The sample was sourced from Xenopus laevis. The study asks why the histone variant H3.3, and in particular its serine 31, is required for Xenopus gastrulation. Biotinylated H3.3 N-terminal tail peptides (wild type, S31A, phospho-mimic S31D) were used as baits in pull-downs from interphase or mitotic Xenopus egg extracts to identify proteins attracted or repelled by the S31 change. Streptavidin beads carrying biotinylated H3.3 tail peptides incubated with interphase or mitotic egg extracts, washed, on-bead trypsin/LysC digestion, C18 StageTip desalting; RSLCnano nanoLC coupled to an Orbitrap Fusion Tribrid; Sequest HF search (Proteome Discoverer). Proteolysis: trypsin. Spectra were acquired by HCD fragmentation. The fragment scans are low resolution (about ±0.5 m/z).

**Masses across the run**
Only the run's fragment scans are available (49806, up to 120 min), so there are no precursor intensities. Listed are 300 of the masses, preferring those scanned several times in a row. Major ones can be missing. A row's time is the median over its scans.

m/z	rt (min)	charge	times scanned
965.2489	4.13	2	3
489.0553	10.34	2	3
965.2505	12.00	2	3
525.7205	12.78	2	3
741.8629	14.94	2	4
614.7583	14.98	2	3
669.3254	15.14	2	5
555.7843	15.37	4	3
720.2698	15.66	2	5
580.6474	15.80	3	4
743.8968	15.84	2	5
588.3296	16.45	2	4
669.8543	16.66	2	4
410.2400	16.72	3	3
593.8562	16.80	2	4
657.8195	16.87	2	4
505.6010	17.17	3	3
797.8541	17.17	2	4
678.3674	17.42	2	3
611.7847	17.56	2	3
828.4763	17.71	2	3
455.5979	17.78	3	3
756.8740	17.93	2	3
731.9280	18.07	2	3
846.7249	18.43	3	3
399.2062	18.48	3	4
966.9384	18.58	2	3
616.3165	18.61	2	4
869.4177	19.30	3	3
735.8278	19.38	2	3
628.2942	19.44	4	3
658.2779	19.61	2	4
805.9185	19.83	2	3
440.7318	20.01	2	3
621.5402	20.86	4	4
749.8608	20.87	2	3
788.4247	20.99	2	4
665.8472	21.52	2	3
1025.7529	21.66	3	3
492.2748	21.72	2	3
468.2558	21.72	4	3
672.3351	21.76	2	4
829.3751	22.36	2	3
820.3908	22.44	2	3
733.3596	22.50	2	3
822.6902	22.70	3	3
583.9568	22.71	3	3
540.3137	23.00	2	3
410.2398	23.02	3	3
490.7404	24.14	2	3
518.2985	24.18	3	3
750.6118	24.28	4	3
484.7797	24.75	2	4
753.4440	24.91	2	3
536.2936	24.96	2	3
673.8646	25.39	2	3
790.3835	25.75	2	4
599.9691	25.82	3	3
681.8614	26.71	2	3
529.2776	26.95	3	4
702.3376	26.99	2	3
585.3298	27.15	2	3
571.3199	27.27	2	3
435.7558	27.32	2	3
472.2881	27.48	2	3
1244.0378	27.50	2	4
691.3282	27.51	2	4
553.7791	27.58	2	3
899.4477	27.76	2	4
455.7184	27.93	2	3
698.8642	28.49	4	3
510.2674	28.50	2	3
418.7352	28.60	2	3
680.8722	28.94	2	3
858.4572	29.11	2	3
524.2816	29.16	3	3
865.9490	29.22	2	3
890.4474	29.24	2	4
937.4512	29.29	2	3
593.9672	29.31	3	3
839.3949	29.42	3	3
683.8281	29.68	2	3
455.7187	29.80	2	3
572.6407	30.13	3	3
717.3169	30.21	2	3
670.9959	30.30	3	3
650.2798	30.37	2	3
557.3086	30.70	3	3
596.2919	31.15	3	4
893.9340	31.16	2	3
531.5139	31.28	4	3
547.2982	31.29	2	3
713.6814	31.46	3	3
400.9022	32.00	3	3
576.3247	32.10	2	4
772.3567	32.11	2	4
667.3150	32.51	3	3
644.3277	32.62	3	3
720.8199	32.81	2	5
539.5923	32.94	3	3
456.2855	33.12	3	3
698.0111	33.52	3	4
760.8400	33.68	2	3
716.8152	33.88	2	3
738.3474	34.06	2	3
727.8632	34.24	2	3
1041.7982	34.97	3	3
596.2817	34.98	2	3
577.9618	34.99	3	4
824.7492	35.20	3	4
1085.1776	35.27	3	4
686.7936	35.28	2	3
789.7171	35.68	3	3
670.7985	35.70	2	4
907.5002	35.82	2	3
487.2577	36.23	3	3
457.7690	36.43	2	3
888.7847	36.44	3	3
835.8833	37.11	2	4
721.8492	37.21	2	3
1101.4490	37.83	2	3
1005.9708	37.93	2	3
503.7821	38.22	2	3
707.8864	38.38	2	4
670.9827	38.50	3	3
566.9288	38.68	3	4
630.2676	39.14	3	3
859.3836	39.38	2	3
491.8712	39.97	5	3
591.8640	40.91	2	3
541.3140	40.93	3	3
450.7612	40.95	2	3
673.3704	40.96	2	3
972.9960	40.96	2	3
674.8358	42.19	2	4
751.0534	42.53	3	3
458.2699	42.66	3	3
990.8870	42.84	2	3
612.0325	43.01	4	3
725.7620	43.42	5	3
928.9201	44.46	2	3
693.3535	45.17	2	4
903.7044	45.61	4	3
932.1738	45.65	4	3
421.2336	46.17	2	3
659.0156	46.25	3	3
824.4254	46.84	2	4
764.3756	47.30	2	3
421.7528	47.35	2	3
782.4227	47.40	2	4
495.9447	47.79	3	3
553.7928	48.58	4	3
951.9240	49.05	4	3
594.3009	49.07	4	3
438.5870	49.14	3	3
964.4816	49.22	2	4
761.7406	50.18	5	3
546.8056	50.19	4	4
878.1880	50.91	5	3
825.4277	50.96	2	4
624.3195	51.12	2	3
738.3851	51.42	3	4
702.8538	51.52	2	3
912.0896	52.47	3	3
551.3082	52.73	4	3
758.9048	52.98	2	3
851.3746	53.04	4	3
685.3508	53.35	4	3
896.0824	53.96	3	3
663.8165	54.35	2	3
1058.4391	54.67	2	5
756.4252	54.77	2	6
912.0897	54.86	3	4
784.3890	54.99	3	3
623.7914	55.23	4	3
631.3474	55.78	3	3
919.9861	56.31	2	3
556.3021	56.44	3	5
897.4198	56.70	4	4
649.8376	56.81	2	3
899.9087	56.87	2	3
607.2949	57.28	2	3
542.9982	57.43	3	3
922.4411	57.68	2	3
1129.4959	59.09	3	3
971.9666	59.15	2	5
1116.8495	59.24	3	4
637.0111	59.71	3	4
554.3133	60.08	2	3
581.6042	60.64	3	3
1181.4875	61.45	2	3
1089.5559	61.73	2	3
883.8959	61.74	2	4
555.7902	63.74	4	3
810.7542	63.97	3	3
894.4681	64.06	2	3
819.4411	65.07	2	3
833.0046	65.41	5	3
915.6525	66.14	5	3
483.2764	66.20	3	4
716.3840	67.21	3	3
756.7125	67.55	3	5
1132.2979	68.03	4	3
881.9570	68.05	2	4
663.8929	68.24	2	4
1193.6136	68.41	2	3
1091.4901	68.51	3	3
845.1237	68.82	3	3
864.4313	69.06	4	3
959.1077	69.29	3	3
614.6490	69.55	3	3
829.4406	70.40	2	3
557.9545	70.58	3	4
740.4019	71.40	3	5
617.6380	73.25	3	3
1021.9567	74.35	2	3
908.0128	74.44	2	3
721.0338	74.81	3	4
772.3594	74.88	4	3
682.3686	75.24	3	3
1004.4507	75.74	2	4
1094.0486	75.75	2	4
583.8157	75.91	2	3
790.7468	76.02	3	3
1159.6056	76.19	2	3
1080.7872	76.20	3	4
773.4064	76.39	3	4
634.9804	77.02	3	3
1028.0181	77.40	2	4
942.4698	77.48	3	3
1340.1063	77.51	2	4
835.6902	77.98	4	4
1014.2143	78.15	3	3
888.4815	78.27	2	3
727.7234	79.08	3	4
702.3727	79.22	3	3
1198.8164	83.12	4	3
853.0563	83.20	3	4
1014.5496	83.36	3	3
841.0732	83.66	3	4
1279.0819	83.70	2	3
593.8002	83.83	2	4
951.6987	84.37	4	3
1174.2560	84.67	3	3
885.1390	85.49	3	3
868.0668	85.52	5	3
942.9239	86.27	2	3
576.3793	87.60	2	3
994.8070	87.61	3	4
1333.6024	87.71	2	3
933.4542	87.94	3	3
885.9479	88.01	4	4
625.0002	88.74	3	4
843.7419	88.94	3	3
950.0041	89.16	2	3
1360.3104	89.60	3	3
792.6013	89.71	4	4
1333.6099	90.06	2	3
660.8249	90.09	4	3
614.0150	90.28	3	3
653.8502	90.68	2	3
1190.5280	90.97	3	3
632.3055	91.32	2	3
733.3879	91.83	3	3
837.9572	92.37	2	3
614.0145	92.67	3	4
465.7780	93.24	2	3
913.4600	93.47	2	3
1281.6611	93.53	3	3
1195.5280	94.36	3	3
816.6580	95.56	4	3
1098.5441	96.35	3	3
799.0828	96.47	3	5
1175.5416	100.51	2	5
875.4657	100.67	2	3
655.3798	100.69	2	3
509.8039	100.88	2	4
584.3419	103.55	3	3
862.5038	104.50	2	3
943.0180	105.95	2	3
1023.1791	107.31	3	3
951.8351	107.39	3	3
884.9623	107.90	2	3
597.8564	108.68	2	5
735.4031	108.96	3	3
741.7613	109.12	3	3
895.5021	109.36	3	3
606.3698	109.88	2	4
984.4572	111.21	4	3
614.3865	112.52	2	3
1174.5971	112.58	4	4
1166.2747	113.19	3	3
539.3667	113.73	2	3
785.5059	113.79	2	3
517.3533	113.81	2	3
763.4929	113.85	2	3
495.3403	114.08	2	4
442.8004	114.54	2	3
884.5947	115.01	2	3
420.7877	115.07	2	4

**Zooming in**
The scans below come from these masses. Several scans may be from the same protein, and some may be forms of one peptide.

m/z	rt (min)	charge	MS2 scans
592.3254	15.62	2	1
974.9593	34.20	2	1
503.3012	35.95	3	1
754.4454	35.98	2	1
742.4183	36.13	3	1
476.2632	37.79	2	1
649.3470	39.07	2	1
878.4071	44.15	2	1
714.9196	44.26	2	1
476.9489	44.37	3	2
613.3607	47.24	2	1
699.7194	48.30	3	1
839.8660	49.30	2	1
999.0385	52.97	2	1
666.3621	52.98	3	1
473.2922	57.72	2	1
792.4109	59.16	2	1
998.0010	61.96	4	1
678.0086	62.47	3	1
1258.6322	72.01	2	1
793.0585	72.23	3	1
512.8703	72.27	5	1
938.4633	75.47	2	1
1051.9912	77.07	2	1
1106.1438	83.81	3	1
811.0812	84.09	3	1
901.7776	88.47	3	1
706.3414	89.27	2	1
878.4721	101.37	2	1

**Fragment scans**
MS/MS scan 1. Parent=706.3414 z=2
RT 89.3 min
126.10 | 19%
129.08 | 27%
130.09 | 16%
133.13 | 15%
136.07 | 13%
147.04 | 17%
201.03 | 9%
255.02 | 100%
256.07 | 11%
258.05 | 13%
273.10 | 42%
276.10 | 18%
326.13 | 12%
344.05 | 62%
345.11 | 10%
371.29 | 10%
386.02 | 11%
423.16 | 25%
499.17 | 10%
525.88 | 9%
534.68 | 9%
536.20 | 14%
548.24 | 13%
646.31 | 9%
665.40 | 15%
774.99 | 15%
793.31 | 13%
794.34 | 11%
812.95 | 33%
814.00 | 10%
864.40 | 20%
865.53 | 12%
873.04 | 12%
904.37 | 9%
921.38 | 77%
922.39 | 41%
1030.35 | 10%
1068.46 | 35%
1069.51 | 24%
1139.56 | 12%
Call: (+42.01)-TEAFGAQELFEK (confidence 99%)
Assigned peaks: y1-H2O at 129.08, y1 at 147.04, b2-H2O at 255.02, y2-H2O at 258.05, b2 at 273.10, y2 at 276.10, b3-H2O at 326.13, b3 at 344.05, y3 at 423.16, y9-H2O++ at 525.88, y9++ at 534.68, y4 at 536.20, b5 at 548.24, y5 at 665.40, y6 at 793.31, y7 at 864.40, y7 isotope at 865.53, y8-NH3 at 904.37, y8 at 921.38, y8 isotope at 922.39, y9 at 1068.46, y9 isotope at 1069.51, y10 at 1139.56

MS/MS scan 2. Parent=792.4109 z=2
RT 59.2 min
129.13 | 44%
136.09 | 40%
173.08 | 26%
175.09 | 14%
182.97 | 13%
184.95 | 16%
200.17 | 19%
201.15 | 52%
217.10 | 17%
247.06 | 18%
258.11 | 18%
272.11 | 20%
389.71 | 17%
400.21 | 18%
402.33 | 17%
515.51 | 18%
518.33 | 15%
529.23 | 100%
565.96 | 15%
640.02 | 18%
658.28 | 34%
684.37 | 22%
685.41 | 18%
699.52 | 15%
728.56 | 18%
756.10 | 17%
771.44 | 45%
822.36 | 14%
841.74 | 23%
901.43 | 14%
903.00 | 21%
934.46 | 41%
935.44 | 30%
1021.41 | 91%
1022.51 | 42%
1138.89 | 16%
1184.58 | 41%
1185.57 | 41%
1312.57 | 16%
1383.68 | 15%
Call: SLAQYSYLEPGSIR (confidence 99%)
Assigned peaks: immonium Y at 136.09, a2 at 173.08, y1 at 175.09, b2-H2O at 182.97, b2 at 201.15, b3 at 272.11, b4 at 400.21, y5 at 529.23, y6 at 658.28, y7 at 771.44, y8 at 934.46, y8 isotope at 935.44, y9 at 1021.41, y9 isotope at 1022.51, y10 at 1184.58, y11 at 1312.57, y12 at 1383.68

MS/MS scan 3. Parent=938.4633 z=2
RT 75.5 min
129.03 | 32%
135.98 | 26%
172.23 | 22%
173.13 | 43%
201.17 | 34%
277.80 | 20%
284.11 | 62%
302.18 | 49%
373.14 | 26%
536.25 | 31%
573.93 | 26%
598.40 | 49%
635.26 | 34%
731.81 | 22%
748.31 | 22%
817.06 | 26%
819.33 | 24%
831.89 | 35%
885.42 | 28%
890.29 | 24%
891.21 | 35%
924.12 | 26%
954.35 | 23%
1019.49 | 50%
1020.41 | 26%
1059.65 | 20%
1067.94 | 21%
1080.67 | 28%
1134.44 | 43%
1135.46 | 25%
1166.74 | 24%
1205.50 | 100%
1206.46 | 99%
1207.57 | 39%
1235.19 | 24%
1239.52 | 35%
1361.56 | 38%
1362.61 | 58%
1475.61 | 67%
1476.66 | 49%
Call: SLTVNGVADEAALVEECR (confidence 99%)
Assigned peaks: a2 at 173.13, b2 at 201.17, b3-H2O at 284.11, b3 at 302.18, a4 at 373.14, y4 at 536.25, y5 at 635.26, y6 at 748.31, y7 at 819.33, y8 at 890.29, y9 at 1019.49, y9 isotope at 1020.41, y10 at 1134.44, y10 isotope at 1135.46, y11 at 1205.50, y13 at 1361.56, y14 at 1475.61, y14 isotope at 1476.66

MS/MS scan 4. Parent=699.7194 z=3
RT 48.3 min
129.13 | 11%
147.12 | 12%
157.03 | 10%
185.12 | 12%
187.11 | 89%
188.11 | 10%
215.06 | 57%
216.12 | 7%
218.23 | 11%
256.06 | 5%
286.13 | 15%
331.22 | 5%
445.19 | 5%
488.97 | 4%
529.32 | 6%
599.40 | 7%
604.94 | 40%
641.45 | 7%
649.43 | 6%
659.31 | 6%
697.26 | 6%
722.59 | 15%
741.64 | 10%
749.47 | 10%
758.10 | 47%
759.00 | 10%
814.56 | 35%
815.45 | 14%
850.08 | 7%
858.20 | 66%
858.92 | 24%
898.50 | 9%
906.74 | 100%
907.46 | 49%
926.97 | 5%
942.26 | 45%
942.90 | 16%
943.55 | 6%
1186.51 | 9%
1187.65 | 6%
Call: TLAPSIATRPQWTQTNLAK (confidence 99%)
Assigned peaks: y1-H2O at 129.13, y1 at 147.12, a2 at 187.11, b2 at 215.06, y2 at 218.23, b3 at 286.13, y3 at 331.22, y4 at 445.19, y5-NH3 at 529.32, y16+++ at 604.94, y12++ at 722.59, y13++ at 758.10, y14++ at 814.56, y15++ at 858.20, y16++ at 906.74, y17++ at 942.26, y8-H2O at 943.55, y10 at 1186.51, y10 isotope at 1187.65

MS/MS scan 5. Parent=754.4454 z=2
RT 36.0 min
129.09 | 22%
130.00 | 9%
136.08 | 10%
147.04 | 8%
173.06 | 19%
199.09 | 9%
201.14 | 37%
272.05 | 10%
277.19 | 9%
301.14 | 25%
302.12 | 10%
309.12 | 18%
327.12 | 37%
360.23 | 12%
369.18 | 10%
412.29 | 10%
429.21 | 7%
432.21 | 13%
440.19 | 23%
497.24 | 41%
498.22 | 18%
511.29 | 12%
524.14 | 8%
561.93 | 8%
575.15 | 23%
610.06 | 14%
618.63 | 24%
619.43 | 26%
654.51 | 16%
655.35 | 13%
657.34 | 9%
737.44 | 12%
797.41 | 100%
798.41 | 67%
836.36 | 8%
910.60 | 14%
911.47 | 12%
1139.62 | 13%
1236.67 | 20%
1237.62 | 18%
Call: SLAPTQIPLSAKPGK (confidence 99%)
Assigned peaks: y1-H2O at 129.09, y1 at 147.04, a2 at 173.06, b2 at 201.14, b3 at 272.05, y3 at 301.14, b4 at 369.18, y4-NH3 at 412.29, y4 at 429.21, y12-H2O++ at 610.06, y13++ at 654.51, y8 at 797.41, y8 isotope at 798.41, y9 at 910.60, y11 at 1139.62, y12 at 1236.67, y12 isotope at 1237.62

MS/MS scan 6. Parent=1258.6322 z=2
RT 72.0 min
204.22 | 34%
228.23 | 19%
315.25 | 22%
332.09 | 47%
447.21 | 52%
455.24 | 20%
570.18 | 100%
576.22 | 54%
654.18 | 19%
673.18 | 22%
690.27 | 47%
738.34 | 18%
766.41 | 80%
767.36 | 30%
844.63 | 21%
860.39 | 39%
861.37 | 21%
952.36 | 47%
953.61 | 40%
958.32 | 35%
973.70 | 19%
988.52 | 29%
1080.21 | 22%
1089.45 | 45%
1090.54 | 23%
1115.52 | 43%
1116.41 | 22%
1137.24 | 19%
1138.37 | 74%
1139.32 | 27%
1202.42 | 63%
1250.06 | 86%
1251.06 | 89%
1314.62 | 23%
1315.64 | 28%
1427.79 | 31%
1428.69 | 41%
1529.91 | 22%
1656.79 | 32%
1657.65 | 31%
Call: LQGRDPVWYQALTQGLNEDQGK (confidence 99%)
Assigned peaks: y2 at 204.22, y3-NH3 at 315.25, y3 at 332.09, y4 at 447.21, b4 at 455.24, b5 at 570.18, y5 at 576.22, y6-NH3 at 673.18, y6 at 690.27, a7 at 738.34, b7 at 766.41, b7 isotope at 767.36, y8 at 860.39, y8 isotope at 861.37, b8 at 952.36, y9 at 988.52, y10 at 1089.45, y10 isotope at 1090.54, b9 at 1115.52, b9 isotope at 1116.41, y20++ at 1138.37, y11 at 1202.42, p-H2O++ at 1250.06, b11 at 1314.62, b12 at 1427.79, b14 at 1656.79, b14 isotope at 1657.65

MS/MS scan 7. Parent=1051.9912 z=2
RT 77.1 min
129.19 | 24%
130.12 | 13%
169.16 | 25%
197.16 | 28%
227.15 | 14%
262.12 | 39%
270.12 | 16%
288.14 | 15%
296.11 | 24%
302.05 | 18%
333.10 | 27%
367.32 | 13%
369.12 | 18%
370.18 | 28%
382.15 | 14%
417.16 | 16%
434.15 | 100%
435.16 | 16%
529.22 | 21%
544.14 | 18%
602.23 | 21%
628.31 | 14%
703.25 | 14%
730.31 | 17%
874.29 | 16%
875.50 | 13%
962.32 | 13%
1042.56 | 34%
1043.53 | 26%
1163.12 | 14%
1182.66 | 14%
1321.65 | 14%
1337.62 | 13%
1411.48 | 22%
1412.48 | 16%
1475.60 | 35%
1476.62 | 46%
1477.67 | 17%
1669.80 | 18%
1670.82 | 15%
Call: FNAPVVPSSFHFGNPAPGM(+15.99)N (confidence 90%)
Assigned peaks: b2 at 262.12, b3 at 333.10, y4-NH3 at 417.16, y4 at 434.15, y4 isotope at 435.16, b5 at 529.22, y6 at 602.23, b6 at 628.31, p-H2O++ at 1042.56, y14 at 1475.60, b16 at 1669.80, b16 isotope at 1670.82

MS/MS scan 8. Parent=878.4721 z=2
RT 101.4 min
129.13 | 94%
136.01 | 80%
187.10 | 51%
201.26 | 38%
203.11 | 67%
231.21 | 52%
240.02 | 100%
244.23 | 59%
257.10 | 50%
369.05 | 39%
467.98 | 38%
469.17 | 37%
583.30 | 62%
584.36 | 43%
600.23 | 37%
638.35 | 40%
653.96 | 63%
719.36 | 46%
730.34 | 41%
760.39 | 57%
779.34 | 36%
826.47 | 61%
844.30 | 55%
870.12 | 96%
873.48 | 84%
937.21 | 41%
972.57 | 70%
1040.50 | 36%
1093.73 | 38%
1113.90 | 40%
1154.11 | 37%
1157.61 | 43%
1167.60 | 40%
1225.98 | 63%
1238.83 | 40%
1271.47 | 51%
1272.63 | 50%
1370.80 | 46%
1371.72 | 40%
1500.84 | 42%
Call: QQEVDALVLELEELK (confidence 99%)
Assigned peaks: y1-H2O at 129.13, b2 at 257.10, b5 at 600.23, y6 at 760.39, y7 at 873.48, y8 at 972.57, y12 at 1370.80, y12 isotope at 1371.72

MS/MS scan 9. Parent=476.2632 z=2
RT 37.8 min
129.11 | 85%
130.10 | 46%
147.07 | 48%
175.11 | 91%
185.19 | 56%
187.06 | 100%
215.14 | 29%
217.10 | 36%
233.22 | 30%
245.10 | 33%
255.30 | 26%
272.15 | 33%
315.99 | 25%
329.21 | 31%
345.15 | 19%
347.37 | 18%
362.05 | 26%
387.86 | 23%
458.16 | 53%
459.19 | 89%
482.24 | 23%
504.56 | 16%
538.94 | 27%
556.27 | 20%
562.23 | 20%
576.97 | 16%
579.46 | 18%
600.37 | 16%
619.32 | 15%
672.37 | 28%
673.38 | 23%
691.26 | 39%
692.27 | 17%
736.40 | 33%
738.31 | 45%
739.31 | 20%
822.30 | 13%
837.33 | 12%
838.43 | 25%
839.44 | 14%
Call: no confident match

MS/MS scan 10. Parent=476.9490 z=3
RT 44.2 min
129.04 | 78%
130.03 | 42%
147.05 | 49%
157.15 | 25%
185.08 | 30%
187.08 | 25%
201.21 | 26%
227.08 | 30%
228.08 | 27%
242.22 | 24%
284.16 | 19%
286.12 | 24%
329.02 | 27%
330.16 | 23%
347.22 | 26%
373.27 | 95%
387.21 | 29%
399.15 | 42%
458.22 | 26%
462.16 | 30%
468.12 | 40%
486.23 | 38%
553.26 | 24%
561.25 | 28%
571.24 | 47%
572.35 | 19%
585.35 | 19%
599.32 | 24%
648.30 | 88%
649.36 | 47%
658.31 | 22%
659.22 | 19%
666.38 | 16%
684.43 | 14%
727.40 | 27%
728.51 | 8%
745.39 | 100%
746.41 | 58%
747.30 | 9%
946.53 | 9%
Call: IKEVTLPSVDSIK (confidence 99%)
Assigned peaks: y1-H2O at 129.04, y1 at 147.05, b2 at 242.22, b5++ at 286.12, y3 at 347.22, y7++ at 373.27, y4 at 462.16, b5-H2O at 553.26, y5 at 561.25, b5 at 571.24, b5 isotope at 572.35, b11++ or y11-H2O++ at 585.35, y6 at 648.30, y6 isotope at 649.36, y12++ at 658.31, b6-H2O at 666.38, b6 at 684.43, y7 at 745.39, y7 isotope at 746.41

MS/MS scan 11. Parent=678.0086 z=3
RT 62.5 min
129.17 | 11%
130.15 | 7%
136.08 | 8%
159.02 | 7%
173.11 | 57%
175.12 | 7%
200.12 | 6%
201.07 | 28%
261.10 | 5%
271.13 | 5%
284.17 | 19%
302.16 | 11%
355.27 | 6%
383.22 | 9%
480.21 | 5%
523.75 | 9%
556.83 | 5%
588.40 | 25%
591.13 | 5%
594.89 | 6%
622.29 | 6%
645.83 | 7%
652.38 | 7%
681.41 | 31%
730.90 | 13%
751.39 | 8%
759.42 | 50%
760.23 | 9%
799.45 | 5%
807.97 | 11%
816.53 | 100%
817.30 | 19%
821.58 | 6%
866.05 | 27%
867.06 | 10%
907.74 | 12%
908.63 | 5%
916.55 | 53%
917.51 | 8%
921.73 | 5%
Call: SLTVNGVADEAALVEECRR (confidence 99%)
Assigned peaks: a2 at 173.11, y1 at 175.12, b2 at 201.07, b3-H2O at 284.17, b3 at 302.16, b4-H2O at 383.22, y9++ at 523.75, y10++ at 588.40, y11++ at 645.83, y12++ at 681.41, y13++ at 730.90, y14++ at 759.42, y15++ at 816.53, y16++ at 866.05, y17++ at 916.55

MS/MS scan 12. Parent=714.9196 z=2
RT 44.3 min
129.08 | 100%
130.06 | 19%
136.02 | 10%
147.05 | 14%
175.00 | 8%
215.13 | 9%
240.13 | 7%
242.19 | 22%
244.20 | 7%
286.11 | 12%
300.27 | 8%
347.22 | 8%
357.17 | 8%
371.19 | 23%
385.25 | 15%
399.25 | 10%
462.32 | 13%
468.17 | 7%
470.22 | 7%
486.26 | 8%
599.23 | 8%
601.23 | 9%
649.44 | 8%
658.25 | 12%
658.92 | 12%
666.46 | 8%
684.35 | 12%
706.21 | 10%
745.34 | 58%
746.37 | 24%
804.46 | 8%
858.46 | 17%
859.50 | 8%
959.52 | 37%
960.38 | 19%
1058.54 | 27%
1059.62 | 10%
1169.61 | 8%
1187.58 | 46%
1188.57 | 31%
The same neutral mass as scan 10, in a different charge state and at about the same time. The peaks in common include that scan's b2, b6, y1, y3, y4, y7 and y12++.
Call: IKEVTLPSVDSIK (confidence 99%)
Assigned peaks: y1-H2O at 129.08, y1 at 147.05, b2 at 242.19, y3 at 347.22, b3 at 371.19, y4 at 462.32, b4 at 470.22, y12-H2O++ at 649.44, y12++ at 658.25, b6-H2O at 666.46, b6 at 684.35, p-H2O++ at 706.21, y7 at 745.34, y7 isotope at 746.37, y8 at 858.46, y8 isotope at 859.50, y9 at 959.52, y9 isotope at 960.38, y10 at 1058.54, y10 isotope at 1059.62, y11 at 1187.58, y11 isotope at 1188.57

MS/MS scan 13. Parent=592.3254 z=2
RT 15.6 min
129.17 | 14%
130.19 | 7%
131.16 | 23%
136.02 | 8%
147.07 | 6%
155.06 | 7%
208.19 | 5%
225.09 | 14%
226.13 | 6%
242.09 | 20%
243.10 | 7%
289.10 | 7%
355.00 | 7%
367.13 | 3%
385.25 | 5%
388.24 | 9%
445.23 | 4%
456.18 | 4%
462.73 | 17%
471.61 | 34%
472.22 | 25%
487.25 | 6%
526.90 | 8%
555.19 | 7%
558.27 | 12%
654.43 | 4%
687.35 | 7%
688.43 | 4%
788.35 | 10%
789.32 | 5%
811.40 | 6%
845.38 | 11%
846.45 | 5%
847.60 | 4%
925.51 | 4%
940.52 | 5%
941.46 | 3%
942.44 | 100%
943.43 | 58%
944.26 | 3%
Call: LQPGTEAVVGGR (confidence 99%)
Assigned peaks: b2-NH3 at 225.09, b2 at 242.09, y3 at 289.10, y4 at 388.24, y10-H2O++ at 462.73, y10++ at 471.61, y5 at 487.25, y11-H2O++ at 526.90, y6 at 558.27, y7 at 687.35, y7 isotope at 688.43, y8 at 788.35, y8 isotope at 789.32, y9 at 845.38, y9 isotope at 846.45, y10-NH3 at 925.51, y10 at 942.44, y10 isotope at 943.43

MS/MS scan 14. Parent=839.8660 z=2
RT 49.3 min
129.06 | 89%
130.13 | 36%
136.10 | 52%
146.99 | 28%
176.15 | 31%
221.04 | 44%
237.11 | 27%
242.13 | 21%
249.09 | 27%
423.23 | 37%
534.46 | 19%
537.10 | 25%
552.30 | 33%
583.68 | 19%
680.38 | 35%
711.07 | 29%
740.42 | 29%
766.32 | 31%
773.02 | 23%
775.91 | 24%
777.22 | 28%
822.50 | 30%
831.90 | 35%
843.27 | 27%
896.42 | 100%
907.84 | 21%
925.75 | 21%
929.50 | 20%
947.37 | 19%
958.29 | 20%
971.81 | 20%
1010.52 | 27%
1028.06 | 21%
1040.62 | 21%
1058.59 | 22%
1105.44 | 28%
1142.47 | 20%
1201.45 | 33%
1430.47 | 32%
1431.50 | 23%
Call: FTDNDQDYQEYLK (confidence 99%)
Assigned peaks: y1-H2O at 129.06, immonium Y at 136.10, y1 at 146.99, a2 at 221.04, y2-H2O at 242.13, b2 at 249.09, y3 at 423.23, y4 at 552.30, y5 at 680.38, y12++ at 766.32, y6 at 843.27, y7 at 958.29, y9 at 1201.45, y11 at 1430.47, y11 isotope at 1431.50

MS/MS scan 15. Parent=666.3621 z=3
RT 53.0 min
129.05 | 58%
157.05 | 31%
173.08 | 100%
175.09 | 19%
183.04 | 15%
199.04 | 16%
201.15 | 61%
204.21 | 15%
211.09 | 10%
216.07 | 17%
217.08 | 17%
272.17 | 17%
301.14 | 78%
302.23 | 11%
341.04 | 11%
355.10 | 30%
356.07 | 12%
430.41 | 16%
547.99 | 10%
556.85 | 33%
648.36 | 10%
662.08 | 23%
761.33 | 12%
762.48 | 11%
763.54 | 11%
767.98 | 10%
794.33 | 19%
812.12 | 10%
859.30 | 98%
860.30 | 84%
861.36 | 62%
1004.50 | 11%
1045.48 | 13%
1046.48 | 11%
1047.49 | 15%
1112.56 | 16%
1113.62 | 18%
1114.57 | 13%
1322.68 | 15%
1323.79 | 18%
Call: SLASSQTPIPYHTISIPGK (confidence 90%)
Assigned peaks: y1-H2O at 129.05, a2 at 173.08, b2-H2O at 183.04, b2 at 201.15, y2 at 204.21, b3 at 272.17, y3 at 301.14, y10-H2O++ at 547.99, y10++ at 556.85, y12++ at 662.08, y10 at 1112.56, y12 at 1322.68

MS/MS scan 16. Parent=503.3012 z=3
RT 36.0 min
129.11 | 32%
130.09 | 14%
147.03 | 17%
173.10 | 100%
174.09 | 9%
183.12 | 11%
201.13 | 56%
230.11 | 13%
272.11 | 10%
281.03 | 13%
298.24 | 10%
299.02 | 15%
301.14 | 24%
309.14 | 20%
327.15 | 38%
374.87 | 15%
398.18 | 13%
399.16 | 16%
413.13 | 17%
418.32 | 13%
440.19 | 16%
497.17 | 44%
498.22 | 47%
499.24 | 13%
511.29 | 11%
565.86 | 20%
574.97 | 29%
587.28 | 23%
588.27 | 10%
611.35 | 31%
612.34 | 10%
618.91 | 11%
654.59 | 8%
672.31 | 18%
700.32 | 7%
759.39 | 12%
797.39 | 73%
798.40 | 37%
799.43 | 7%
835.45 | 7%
Same neutral mass as scan 5, in a different charge state and at about the same time. Shared peaks include that scan's b2, b3, y1, y3, y8 and y13++.
Call: SLAPTQIPLSAKPGK (confidence 99%)
Assigned peaks: y1-H2O at 129.11, y1 at 147.03, a2 at 173.10, b2-H2O at 183.12, b2 at 201.13, b3 at 272.11, y3 at 301.14, y8++ at 399.16, y12+++ at 413.13, p-H2O+++ at 497.17, y6 at 587.28, y6 isotope at 588.27, y12++ at 618.91, y13++ at 654.59, b14-H2O++ at 672.31, y7 at 700.32, y8 at 797.39, y8 isotope at 798.40

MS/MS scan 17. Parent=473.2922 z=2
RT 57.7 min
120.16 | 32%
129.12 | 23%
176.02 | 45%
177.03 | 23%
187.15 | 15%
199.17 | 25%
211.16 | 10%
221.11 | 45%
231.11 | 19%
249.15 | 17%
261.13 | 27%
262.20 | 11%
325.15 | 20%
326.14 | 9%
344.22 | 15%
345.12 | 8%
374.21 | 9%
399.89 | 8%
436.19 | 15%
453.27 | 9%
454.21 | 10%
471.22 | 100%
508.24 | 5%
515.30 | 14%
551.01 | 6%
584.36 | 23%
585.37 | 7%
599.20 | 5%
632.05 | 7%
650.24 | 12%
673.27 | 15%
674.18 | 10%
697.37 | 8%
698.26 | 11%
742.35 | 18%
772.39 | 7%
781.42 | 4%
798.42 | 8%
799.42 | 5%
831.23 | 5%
Call: FTIIPLNK (confidence 99%)
Assigned peaks: y1-H2O at 129.12, a2 at 221.11, b2-H2O at 231.11, b2 at 249.15, y2 at 261.13, b3-H2O at 344.22, y3 at 374.21, y7++ at 399.89, y4-NH3 at 454.21, y4 at 471.22, y5 at 584.36, y5 isotope at 585.37, y6 at 697.37, y7 at 798.42

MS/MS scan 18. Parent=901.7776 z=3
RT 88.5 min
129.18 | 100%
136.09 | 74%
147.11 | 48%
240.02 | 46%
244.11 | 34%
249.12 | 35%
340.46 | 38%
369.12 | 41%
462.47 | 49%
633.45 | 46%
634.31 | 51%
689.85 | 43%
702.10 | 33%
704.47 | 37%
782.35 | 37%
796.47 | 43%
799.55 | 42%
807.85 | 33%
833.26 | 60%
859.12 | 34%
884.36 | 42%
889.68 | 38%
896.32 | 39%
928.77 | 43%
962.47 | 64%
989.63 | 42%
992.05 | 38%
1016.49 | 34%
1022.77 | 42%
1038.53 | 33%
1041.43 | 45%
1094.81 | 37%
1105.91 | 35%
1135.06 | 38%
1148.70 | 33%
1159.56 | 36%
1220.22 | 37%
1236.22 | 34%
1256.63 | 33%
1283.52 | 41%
Call: (-17.03)-QQEELDSLKQTIEESEETLKNTK (confidence 90%)
Assigned peaks: y1 at 147.11, b2 at 240.02, b3 at 369.12, y6 at 704.47, y15++ at 889.68, y8 at 962.47, y17++ at 989.63, b11 at 1283.52

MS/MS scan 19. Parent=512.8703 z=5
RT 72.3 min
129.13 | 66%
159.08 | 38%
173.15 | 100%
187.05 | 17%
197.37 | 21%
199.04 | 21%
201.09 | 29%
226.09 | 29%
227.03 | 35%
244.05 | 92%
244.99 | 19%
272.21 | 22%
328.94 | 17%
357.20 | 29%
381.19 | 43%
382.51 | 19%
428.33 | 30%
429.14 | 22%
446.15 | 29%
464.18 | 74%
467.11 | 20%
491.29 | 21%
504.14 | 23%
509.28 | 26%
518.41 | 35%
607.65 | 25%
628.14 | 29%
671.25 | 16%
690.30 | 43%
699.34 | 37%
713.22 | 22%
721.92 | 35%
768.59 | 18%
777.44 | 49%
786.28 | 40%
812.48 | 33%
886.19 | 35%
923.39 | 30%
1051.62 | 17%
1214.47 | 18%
Call: KFSTPEVSLQDIYKDWIQHPK picked at isotope +1 (confidence 95%)
Assigned peaks: y1-H2O at 129.13, immonium W at 159.08, y2-H2O at 226.09, y2 at 244.05, b5-H2O++ at 272.21, y3 at 381.19, b4-H2O at 446.15, b4 at 464.18, y4-H2O at 491.29, y4 at 509.28, y9++ or b11-H2O++ at 607.65, b6 at 690.30, y17+++ at 699.34, y11++ at 721.92, y12++ at 786.28, y14++ at 886.19, y7 at 923.39, y8 at 1051.62, y9 or b11-H2O at 1214.47

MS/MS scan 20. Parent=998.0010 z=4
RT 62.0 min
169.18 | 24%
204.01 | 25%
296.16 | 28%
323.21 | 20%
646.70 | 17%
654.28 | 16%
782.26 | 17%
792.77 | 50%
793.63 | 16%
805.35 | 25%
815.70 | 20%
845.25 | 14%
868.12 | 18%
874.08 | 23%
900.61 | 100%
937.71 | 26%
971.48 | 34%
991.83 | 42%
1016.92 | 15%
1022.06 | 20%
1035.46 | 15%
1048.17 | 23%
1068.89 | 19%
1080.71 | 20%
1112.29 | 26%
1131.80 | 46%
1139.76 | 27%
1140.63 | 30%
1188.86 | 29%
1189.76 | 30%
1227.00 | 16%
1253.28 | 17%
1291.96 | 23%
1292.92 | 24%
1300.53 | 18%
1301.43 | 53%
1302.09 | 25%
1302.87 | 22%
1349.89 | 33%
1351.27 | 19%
Call: WIQCFNDVTAIIFVVASSSYNMVIREDNNTNRLR (confidence 60%)
Assigned peaks: b11++ at 646.70, b6 at 792.77, b6 isotope at 793.63, y23+++ at 900.61, y9 at 1131.80, b11 at 1291.96, y23++ at 1349.89

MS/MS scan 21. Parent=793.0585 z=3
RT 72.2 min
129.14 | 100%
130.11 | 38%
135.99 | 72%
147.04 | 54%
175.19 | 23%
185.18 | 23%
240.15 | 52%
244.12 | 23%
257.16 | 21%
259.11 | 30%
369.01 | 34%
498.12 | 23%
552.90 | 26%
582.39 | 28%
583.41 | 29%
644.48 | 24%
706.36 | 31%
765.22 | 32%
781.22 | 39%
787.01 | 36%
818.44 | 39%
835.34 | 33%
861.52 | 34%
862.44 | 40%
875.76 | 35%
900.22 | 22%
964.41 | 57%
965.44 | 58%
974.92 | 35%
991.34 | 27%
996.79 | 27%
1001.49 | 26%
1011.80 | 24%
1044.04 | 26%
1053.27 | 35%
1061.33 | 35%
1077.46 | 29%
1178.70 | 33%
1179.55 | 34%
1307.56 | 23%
Call: QQEELDSLKQTIEESEETLK (confidence 99%)
Assigned peaks: y1-H2O or b2++ at 129.14, y1 at 147.04, b2 at 257.16, b4-NH3 at 498.12, y6 at 706.36, p-H2O+++ at 787.01, y7 at 835.34, y15++ at 875.76, y8 at 964.41, y17++ at 996.79, y18++ at 1061.33, y9 at 1077.46

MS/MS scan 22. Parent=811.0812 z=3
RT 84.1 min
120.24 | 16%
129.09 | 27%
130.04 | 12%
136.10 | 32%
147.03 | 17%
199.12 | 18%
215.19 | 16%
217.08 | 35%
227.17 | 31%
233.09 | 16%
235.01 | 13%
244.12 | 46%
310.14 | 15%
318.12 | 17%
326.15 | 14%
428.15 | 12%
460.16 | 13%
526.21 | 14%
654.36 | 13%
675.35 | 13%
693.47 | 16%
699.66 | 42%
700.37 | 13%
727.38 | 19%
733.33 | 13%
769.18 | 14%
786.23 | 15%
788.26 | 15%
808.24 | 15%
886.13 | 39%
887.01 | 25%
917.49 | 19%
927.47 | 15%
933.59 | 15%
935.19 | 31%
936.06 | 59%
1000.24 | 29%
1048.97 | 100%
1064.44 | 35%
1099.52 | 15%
Call: FSTPEVSLQDIYKDWIQHPK (confidence 99%)
Assigned peaks: y1-H2O at 129.09, immonium Y at 136.10, y1 at 147.03, b2-H2O or b4++ at 217.08, y2-NH3 at 227.17, b2 at 235.01, y2 at 244.12, b3-H2O at 318.12, y8++ at 526.21, y17+++ at 699.66, y18+++ at 733.33, y12++ at 786.23, y6 at 808.24, y14++ at 886.13, y15++ at 935.19, y16++ at 1000.24, y17++ at 1048.97, y18++ at 1099.52

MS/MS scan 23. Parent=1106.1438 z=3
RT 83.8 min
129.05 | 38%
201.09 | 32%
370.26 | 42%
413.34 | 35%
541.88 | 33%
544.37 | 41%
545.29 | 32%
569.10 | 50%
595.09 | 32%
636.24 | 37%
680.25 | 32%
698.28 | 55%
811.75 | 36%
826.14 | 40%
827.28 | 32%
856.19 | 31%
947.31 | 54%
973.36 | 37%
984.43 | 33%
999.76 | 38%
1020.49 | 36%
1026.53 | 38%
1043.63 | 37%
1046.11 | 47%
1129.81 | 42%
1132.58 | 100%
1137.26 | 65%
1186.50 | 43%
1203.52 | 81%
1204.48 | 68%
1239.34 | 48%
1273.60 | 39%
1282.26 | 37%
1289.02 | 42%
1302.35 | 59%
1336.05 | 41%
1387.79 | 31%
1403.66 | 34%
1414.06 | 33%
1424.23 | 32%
Call: TEGPALEPEDGMDVENTQTVAGQFEDADVDH (confidence 90%)
Assigned peaks: y3 at 370.26, b6 at 569.10, b7-H2O at 680.25, b7 at 698.28, y8 at 947.31, y10 at 1132.58, y11 at 1203.52, y11 isotope at 1204.48, y12 at 1302.35, y13 at 1403.66

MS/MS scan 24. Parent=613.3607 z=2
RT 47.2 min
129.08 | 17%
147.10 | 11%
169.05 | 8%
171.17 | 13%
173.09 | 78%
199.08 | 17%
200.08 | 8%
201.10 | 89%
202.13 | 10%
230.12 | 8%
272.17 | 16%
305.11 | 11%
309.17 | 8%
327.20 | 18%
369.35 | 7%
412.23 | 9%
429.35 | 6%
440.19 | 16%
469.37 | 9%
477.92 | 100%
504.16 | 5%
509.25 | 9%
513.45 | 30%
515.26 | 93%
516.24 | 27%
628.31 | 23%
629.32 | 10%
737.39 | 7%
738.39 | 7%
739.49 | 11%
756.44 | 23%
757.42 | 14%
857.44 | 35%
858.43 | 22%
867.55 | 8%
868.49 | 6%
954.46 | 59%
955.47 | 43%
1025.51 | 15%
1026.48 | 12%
Against scan 5, this peptide measures about 282.17 Da lighter. Recurring here: scan 5's b2, b3, b4 and y1. Moved by the same mass, divided by the ion's charge: that scan's y8 to 515.26 (y5 here), y9 to 628.31 (y6 here), y11 to 857.44 (y8 here), y12 to 954.46 (y9 here), y13++ to 513.45 (y10++ here).
Call: SLAPTQIPLSAK (confidence 99%)
Assigned peaks: y1-H2O at 129.08, y1 at 147.10, a2 at 173.09, b2 at 201.10, b3 at 272.17, y3 at 305.11, b4 at 369.35, y8++ at 429.35, y9++ at 477.92, y10-H2O++ at 504.16, y10++ at 513.45, y5 at 515.26, y5 isotope at 516.24, y6 at 628.31, y6 isotope at 629.32, y7 at 756.44, y7 isotope at 757.42, y8 at 857.44, y8 isotope at 858.43, y9 at 954.46, y9 isotope at 955.47, y10 at 1025.51, y10 isotope at 1026.48

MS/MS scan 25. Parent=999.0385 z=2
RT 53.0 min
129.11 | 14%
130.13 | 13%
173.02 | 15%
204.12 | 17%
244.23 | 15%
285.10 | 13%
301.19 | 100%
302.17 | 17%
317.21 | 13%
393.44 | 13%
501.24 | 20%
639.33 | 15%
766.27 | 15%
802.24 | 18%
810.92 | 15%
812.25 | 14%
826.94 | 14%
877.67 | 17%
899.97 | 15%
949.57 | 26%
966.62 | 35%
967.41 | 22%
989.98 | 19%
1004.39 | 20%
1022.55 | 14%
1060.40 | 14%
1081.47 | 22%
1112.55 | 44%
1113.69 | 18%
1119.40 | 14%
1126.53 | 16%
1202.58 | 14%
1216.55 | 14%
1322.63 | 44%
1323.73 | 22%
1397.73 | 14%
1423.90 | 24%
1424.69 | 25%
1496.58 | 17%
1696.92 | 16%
Same neutral mass as scan 15, at another charge and at about the same time. Recurring here: that scan's y2, y3, y10 and y12.
Call: SLASSQTPIPYHTISIPGK (confidence 90%)
Assigned peaks: y1-H2O at 129.11, a2 at 173.02, y2 at 204.12, a3 at 244.23, y3 at 301.19, y5 at 501.24, y15-H2O++ at 810.92, p-H2O++ at 989.98, y10 at 1112.55, y10 isotope at 1113.69, y12 at 1322.63, y12 isotope at 1323.73, y13 at 1423.90, b16 at 1696.92

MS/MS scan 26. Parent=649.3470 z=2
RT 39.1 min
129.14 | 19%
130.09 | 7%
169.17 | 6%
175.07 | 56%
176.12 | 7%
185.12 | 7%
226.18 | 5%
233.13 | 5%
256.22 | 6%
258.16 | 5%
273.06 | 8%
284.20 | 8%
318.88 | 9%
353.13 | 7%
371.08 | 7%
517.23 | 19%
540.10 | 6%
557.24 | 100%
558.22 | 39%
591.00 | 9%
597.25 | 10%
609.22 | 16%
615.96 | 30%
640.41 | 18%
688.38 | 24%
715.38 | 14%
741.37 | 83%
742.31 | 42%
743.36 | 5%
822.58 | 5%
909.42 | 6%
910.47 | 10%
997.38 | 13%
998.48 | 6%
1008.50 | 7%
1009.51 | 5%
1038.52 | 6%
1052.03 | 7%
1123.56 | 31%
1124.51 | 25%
Call: (+42.01)-AGLSVRDPAVDR (confidence 99%)
Assigned peaks: y1 at 175.07, a3 at 256.22, y2-NH3 at 273.06, b3 at 284.20, b4-H2O at 353.13, y5 at 557.24, y5 isotope at 558.22, b6-NH3 at 609.22, p-H2O++ at 640.41, b7 at 741.37, b7 isotope at 742.31, y8-NH3 at 910.47, b10 at 1008.50, b10 isotope at 1009.51, b11 at 1123.56, b11 isotope at 1124.51

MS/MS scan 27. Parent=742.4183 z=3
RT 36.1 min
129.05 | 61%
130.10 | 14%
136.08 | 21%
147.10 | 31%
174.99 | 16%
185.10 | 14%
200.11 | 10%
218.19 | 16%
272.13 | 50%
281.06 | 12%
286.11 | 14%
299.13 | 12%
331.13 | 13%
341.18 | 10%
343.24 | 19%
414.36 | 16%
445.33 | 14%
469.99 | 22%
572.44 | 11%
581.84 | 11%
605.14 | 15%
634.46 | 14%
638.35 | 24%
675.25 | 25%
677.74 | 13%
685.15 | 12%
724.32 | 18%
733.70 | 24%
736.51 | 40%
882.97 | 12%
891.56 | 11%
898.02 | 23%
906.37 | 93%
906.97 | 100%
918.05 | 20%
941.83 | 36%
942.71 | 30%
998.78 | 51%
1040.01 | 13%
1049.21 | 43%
Relative to scan 4, this peptide measures about 128.10 Da heavier. The peaks in common include that scan's y1, y2, y3, y4, y16++ and y17++. Shifted by that mass: that scan's b2 to 343.24 (b3 here), b3 to 414.36 (b4 here).
Call: KTLAPSIATRPQWTQTNLAK (confidence 90%)
Assigned peaks: y1-H2O at 129.05, y1 at 147.10, y2-H2O at 200.11, y2 at 218.19, y3 at 331.13, b3 at 343.24, b4 at 414.36, y4 at 445.33, y15+++ at 572.44, p-H2O+++ at 736.51, y16++ at 906.97, y17++ at 941.83, y18++ at 998.78, b19++ or y19-H2O++ at 1040.01, y19++ at 1049.21

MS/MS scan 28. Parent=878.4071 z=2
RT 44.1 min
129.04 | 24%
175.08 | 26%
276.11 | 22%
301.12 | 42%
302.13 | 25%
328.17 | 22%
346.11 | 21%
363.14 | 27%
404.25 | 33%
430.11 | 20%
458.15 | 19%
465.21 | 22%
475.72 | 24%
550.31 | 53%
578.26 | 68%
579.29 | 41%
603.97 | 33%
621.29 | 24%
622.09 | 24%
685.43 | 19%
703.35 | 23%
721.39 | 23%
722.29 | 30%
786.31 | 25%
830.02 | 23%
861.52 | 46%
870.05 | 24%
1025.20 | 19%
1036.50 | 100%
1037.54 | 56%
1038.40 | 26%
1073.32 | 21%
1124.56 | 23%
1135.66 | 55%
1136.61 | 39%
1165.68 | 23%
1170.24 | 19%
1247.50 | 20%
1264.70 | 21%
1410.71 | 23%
Call: SSGNFQVSDLTSEDAAK (confidence 99%)
Assigned peaks: y1-H2O at 129.04, b2 at 175.08, b4-H2O at 328.17, b4 at 346.11, y4 at 404.25, a5 at 465.21, y9++ at 475.72, b6 at 621.29, b7-NH3 or y7-H2O at 703.35, y7 at 721.39, y10 at 1036.50, y10 isotope at 1037.54, y11 at 1135.66, y13 at 1410.71

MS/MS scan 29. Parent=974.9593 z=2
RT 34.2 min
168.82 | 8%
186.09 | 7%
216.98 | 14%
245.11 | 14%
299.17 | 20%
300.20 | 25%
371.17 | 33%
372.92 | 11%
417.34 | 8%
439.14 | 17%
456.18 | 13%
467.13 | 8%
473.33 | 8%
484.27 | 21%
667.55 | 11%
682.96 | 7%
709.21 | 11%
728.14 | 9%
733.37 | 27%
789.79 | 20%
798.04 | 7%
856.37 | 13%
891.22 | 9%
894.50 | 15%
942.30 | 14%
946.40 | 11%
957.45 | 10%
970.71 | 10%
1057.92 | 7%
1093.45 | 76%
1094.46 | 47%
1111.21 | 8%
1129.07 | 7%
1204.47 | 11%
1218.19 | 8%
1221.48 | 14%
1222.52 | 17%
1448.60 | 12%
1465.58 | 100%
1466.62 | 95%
Call: GQNALPFQPSSSSSSGGGGAR (confidence 90%)
Assigned peaks: b2 at 186.09, b3 at 300.20, b4 at 371.17, y5 at 417.34, a5 or y6-H2O at 456.18, b5-NH3 at 467.13, b5 at 484.27, y16++ at 733.37, y17++ at 789.79, b8 at 856.37, y20++ at 946.40, y13 at 1093.45, y13 isotope at 1094.46, y14-NH3 at 1204.47, y14 at 1221.48, y16-NH3 at 1448.60, y16 at 1465.58, y16 isotope at 1466.62

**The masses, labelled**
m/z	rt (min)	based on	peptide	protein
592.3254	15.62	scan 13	LQPGTEAVVGGR	clns1a
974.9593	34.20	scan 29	GQNALPFQPSSSSSSGGGGAR	dnajb6.L
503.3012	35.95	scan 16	SLAPTQIPLSAKPGK	tcof1.S
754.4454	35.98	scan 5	SLAPTQIPLSAKPGK	tcof1.S
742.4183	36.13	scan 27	KTLAPSIATRPQWTQTNLAK	tcof1.S
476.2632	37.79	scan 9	unassigned	-
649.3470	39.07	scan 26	(+42.01)-AGLSVRDPAVDR	cstf2.L
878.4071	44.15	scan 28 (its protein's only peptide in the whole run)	SSGNFQVSDLTSEDAAK	RNA polymerase II subunit B1 CTD phosphatase RPAP2 homolog (A0A974D6U9) (rests on one peptide)
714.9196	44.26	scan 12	IKEVTLPSVDSIK	tcof1.S
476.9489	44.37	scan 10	IKEVTLPSVDSIK	tcof1.S
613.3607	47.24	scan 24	SLAPTQIPLSAK	tcof1.S
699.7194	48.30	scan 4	TLAPSIATRPQWTQTNLAK	tcof1.S
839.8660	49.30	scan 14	FTDNDQDYQEYLK	RNMT-activating mini protein (A0A974DEQ8)
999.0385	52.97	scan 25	SLASSQTPIPYHTISIPGK	tcof1.S
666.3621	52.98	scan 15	SLASSQTPIPYHTISIPGK	tcof1.S
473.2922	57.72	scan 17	FTIIPLNK	smc2
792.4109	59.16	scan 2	SLAQYSYLEPGSIR	pole.L
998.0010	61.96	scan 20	WIQCFNDVTAIIFVVASSSYNMVIREDNNTNRLR (uncertain)	gnal.L, if the peptide is right
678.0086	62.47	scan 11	SLTVNGVADEAALVEECRR	dnajb6.L
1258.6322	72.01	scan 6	LQGRDPVWYQALTQGLNEDQGK	ipo7.S
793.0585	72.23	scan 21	QQEELDSLKQTIEESEETLK	smc2
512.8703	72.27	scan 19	KFSTPEVSLQDIYKDWIQHPK picked at isotope +1	tcof1.S
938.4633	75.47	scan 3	SLTVNGVADEAALVEECR	dnajb6.L
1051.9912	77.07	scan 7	FNAPVVPSSFHFGNPAPGM(+15.99)N	ipo7.S
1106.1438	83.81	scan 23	TEGPALEPEDGMDVENTQTVAGQFEDADVDH	clns1a
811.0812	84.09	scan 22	FSTPEVSLQDIYKDWIQHPK	tcof1.S
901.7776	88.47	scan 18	(-17.03)-QQEELDSLKQTIEESEETLKNTK	smc2
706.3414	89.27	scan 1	(+42.01)-TEAFGAQELFEK	RNMT-activating mini protein (A0A974DEQ8)
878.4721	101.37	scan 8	QQEVDALVLELEELK	smc2

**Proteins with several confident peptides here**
- Scans 1 and 14: 2 peptides of RNMT-activating mini protein (XELAEV_18018269mg, A0A974DEQ8). These scans cover residues 2-13 and 19-31 of its 116 residues.
- Scans 3, 11 and 29: 3 peptides of DnaJ homolog subfamily B member 6-A isoform X1 (dnajb6.L, A0A8J1KYC6). These scans cover residues 235-253 and 255-275 of its 347 residues.
- Scans 4, 5, 10, 12, 15, 16, 19, 22, 24, 25 and 27: 8 peptides of Treacher Collins-Franceschetti syndrome 1 S homeolog isoform X1 (tcof1.S, A0A8J0UYA2). These scans cover residues 35-55, 584-598, 829-847, 893-912 and 1428-1440 of its 1649 residues.
- Scans 6 and 7: 2 peptides of Importin 7 S homeolog isoform X1 (ipo7.S, A0A8J0V8W0). These scans cover residues 969-990 and 1019-1038 of its 1038 residues.
- Scans 8, 17, 18 and 21: 4 peptides of Structural maintenance of chromosomes protein 2 (smc2, P50533). These scans cover residues 574-581, 742-764 and 817-831 of its 1203 residues.
- Scans 13 and 23: 2 peptides of Methylosome subunit pICln (clns1a, P54106). These scans cover residues 17-28 and 211-241 of its 241 residues.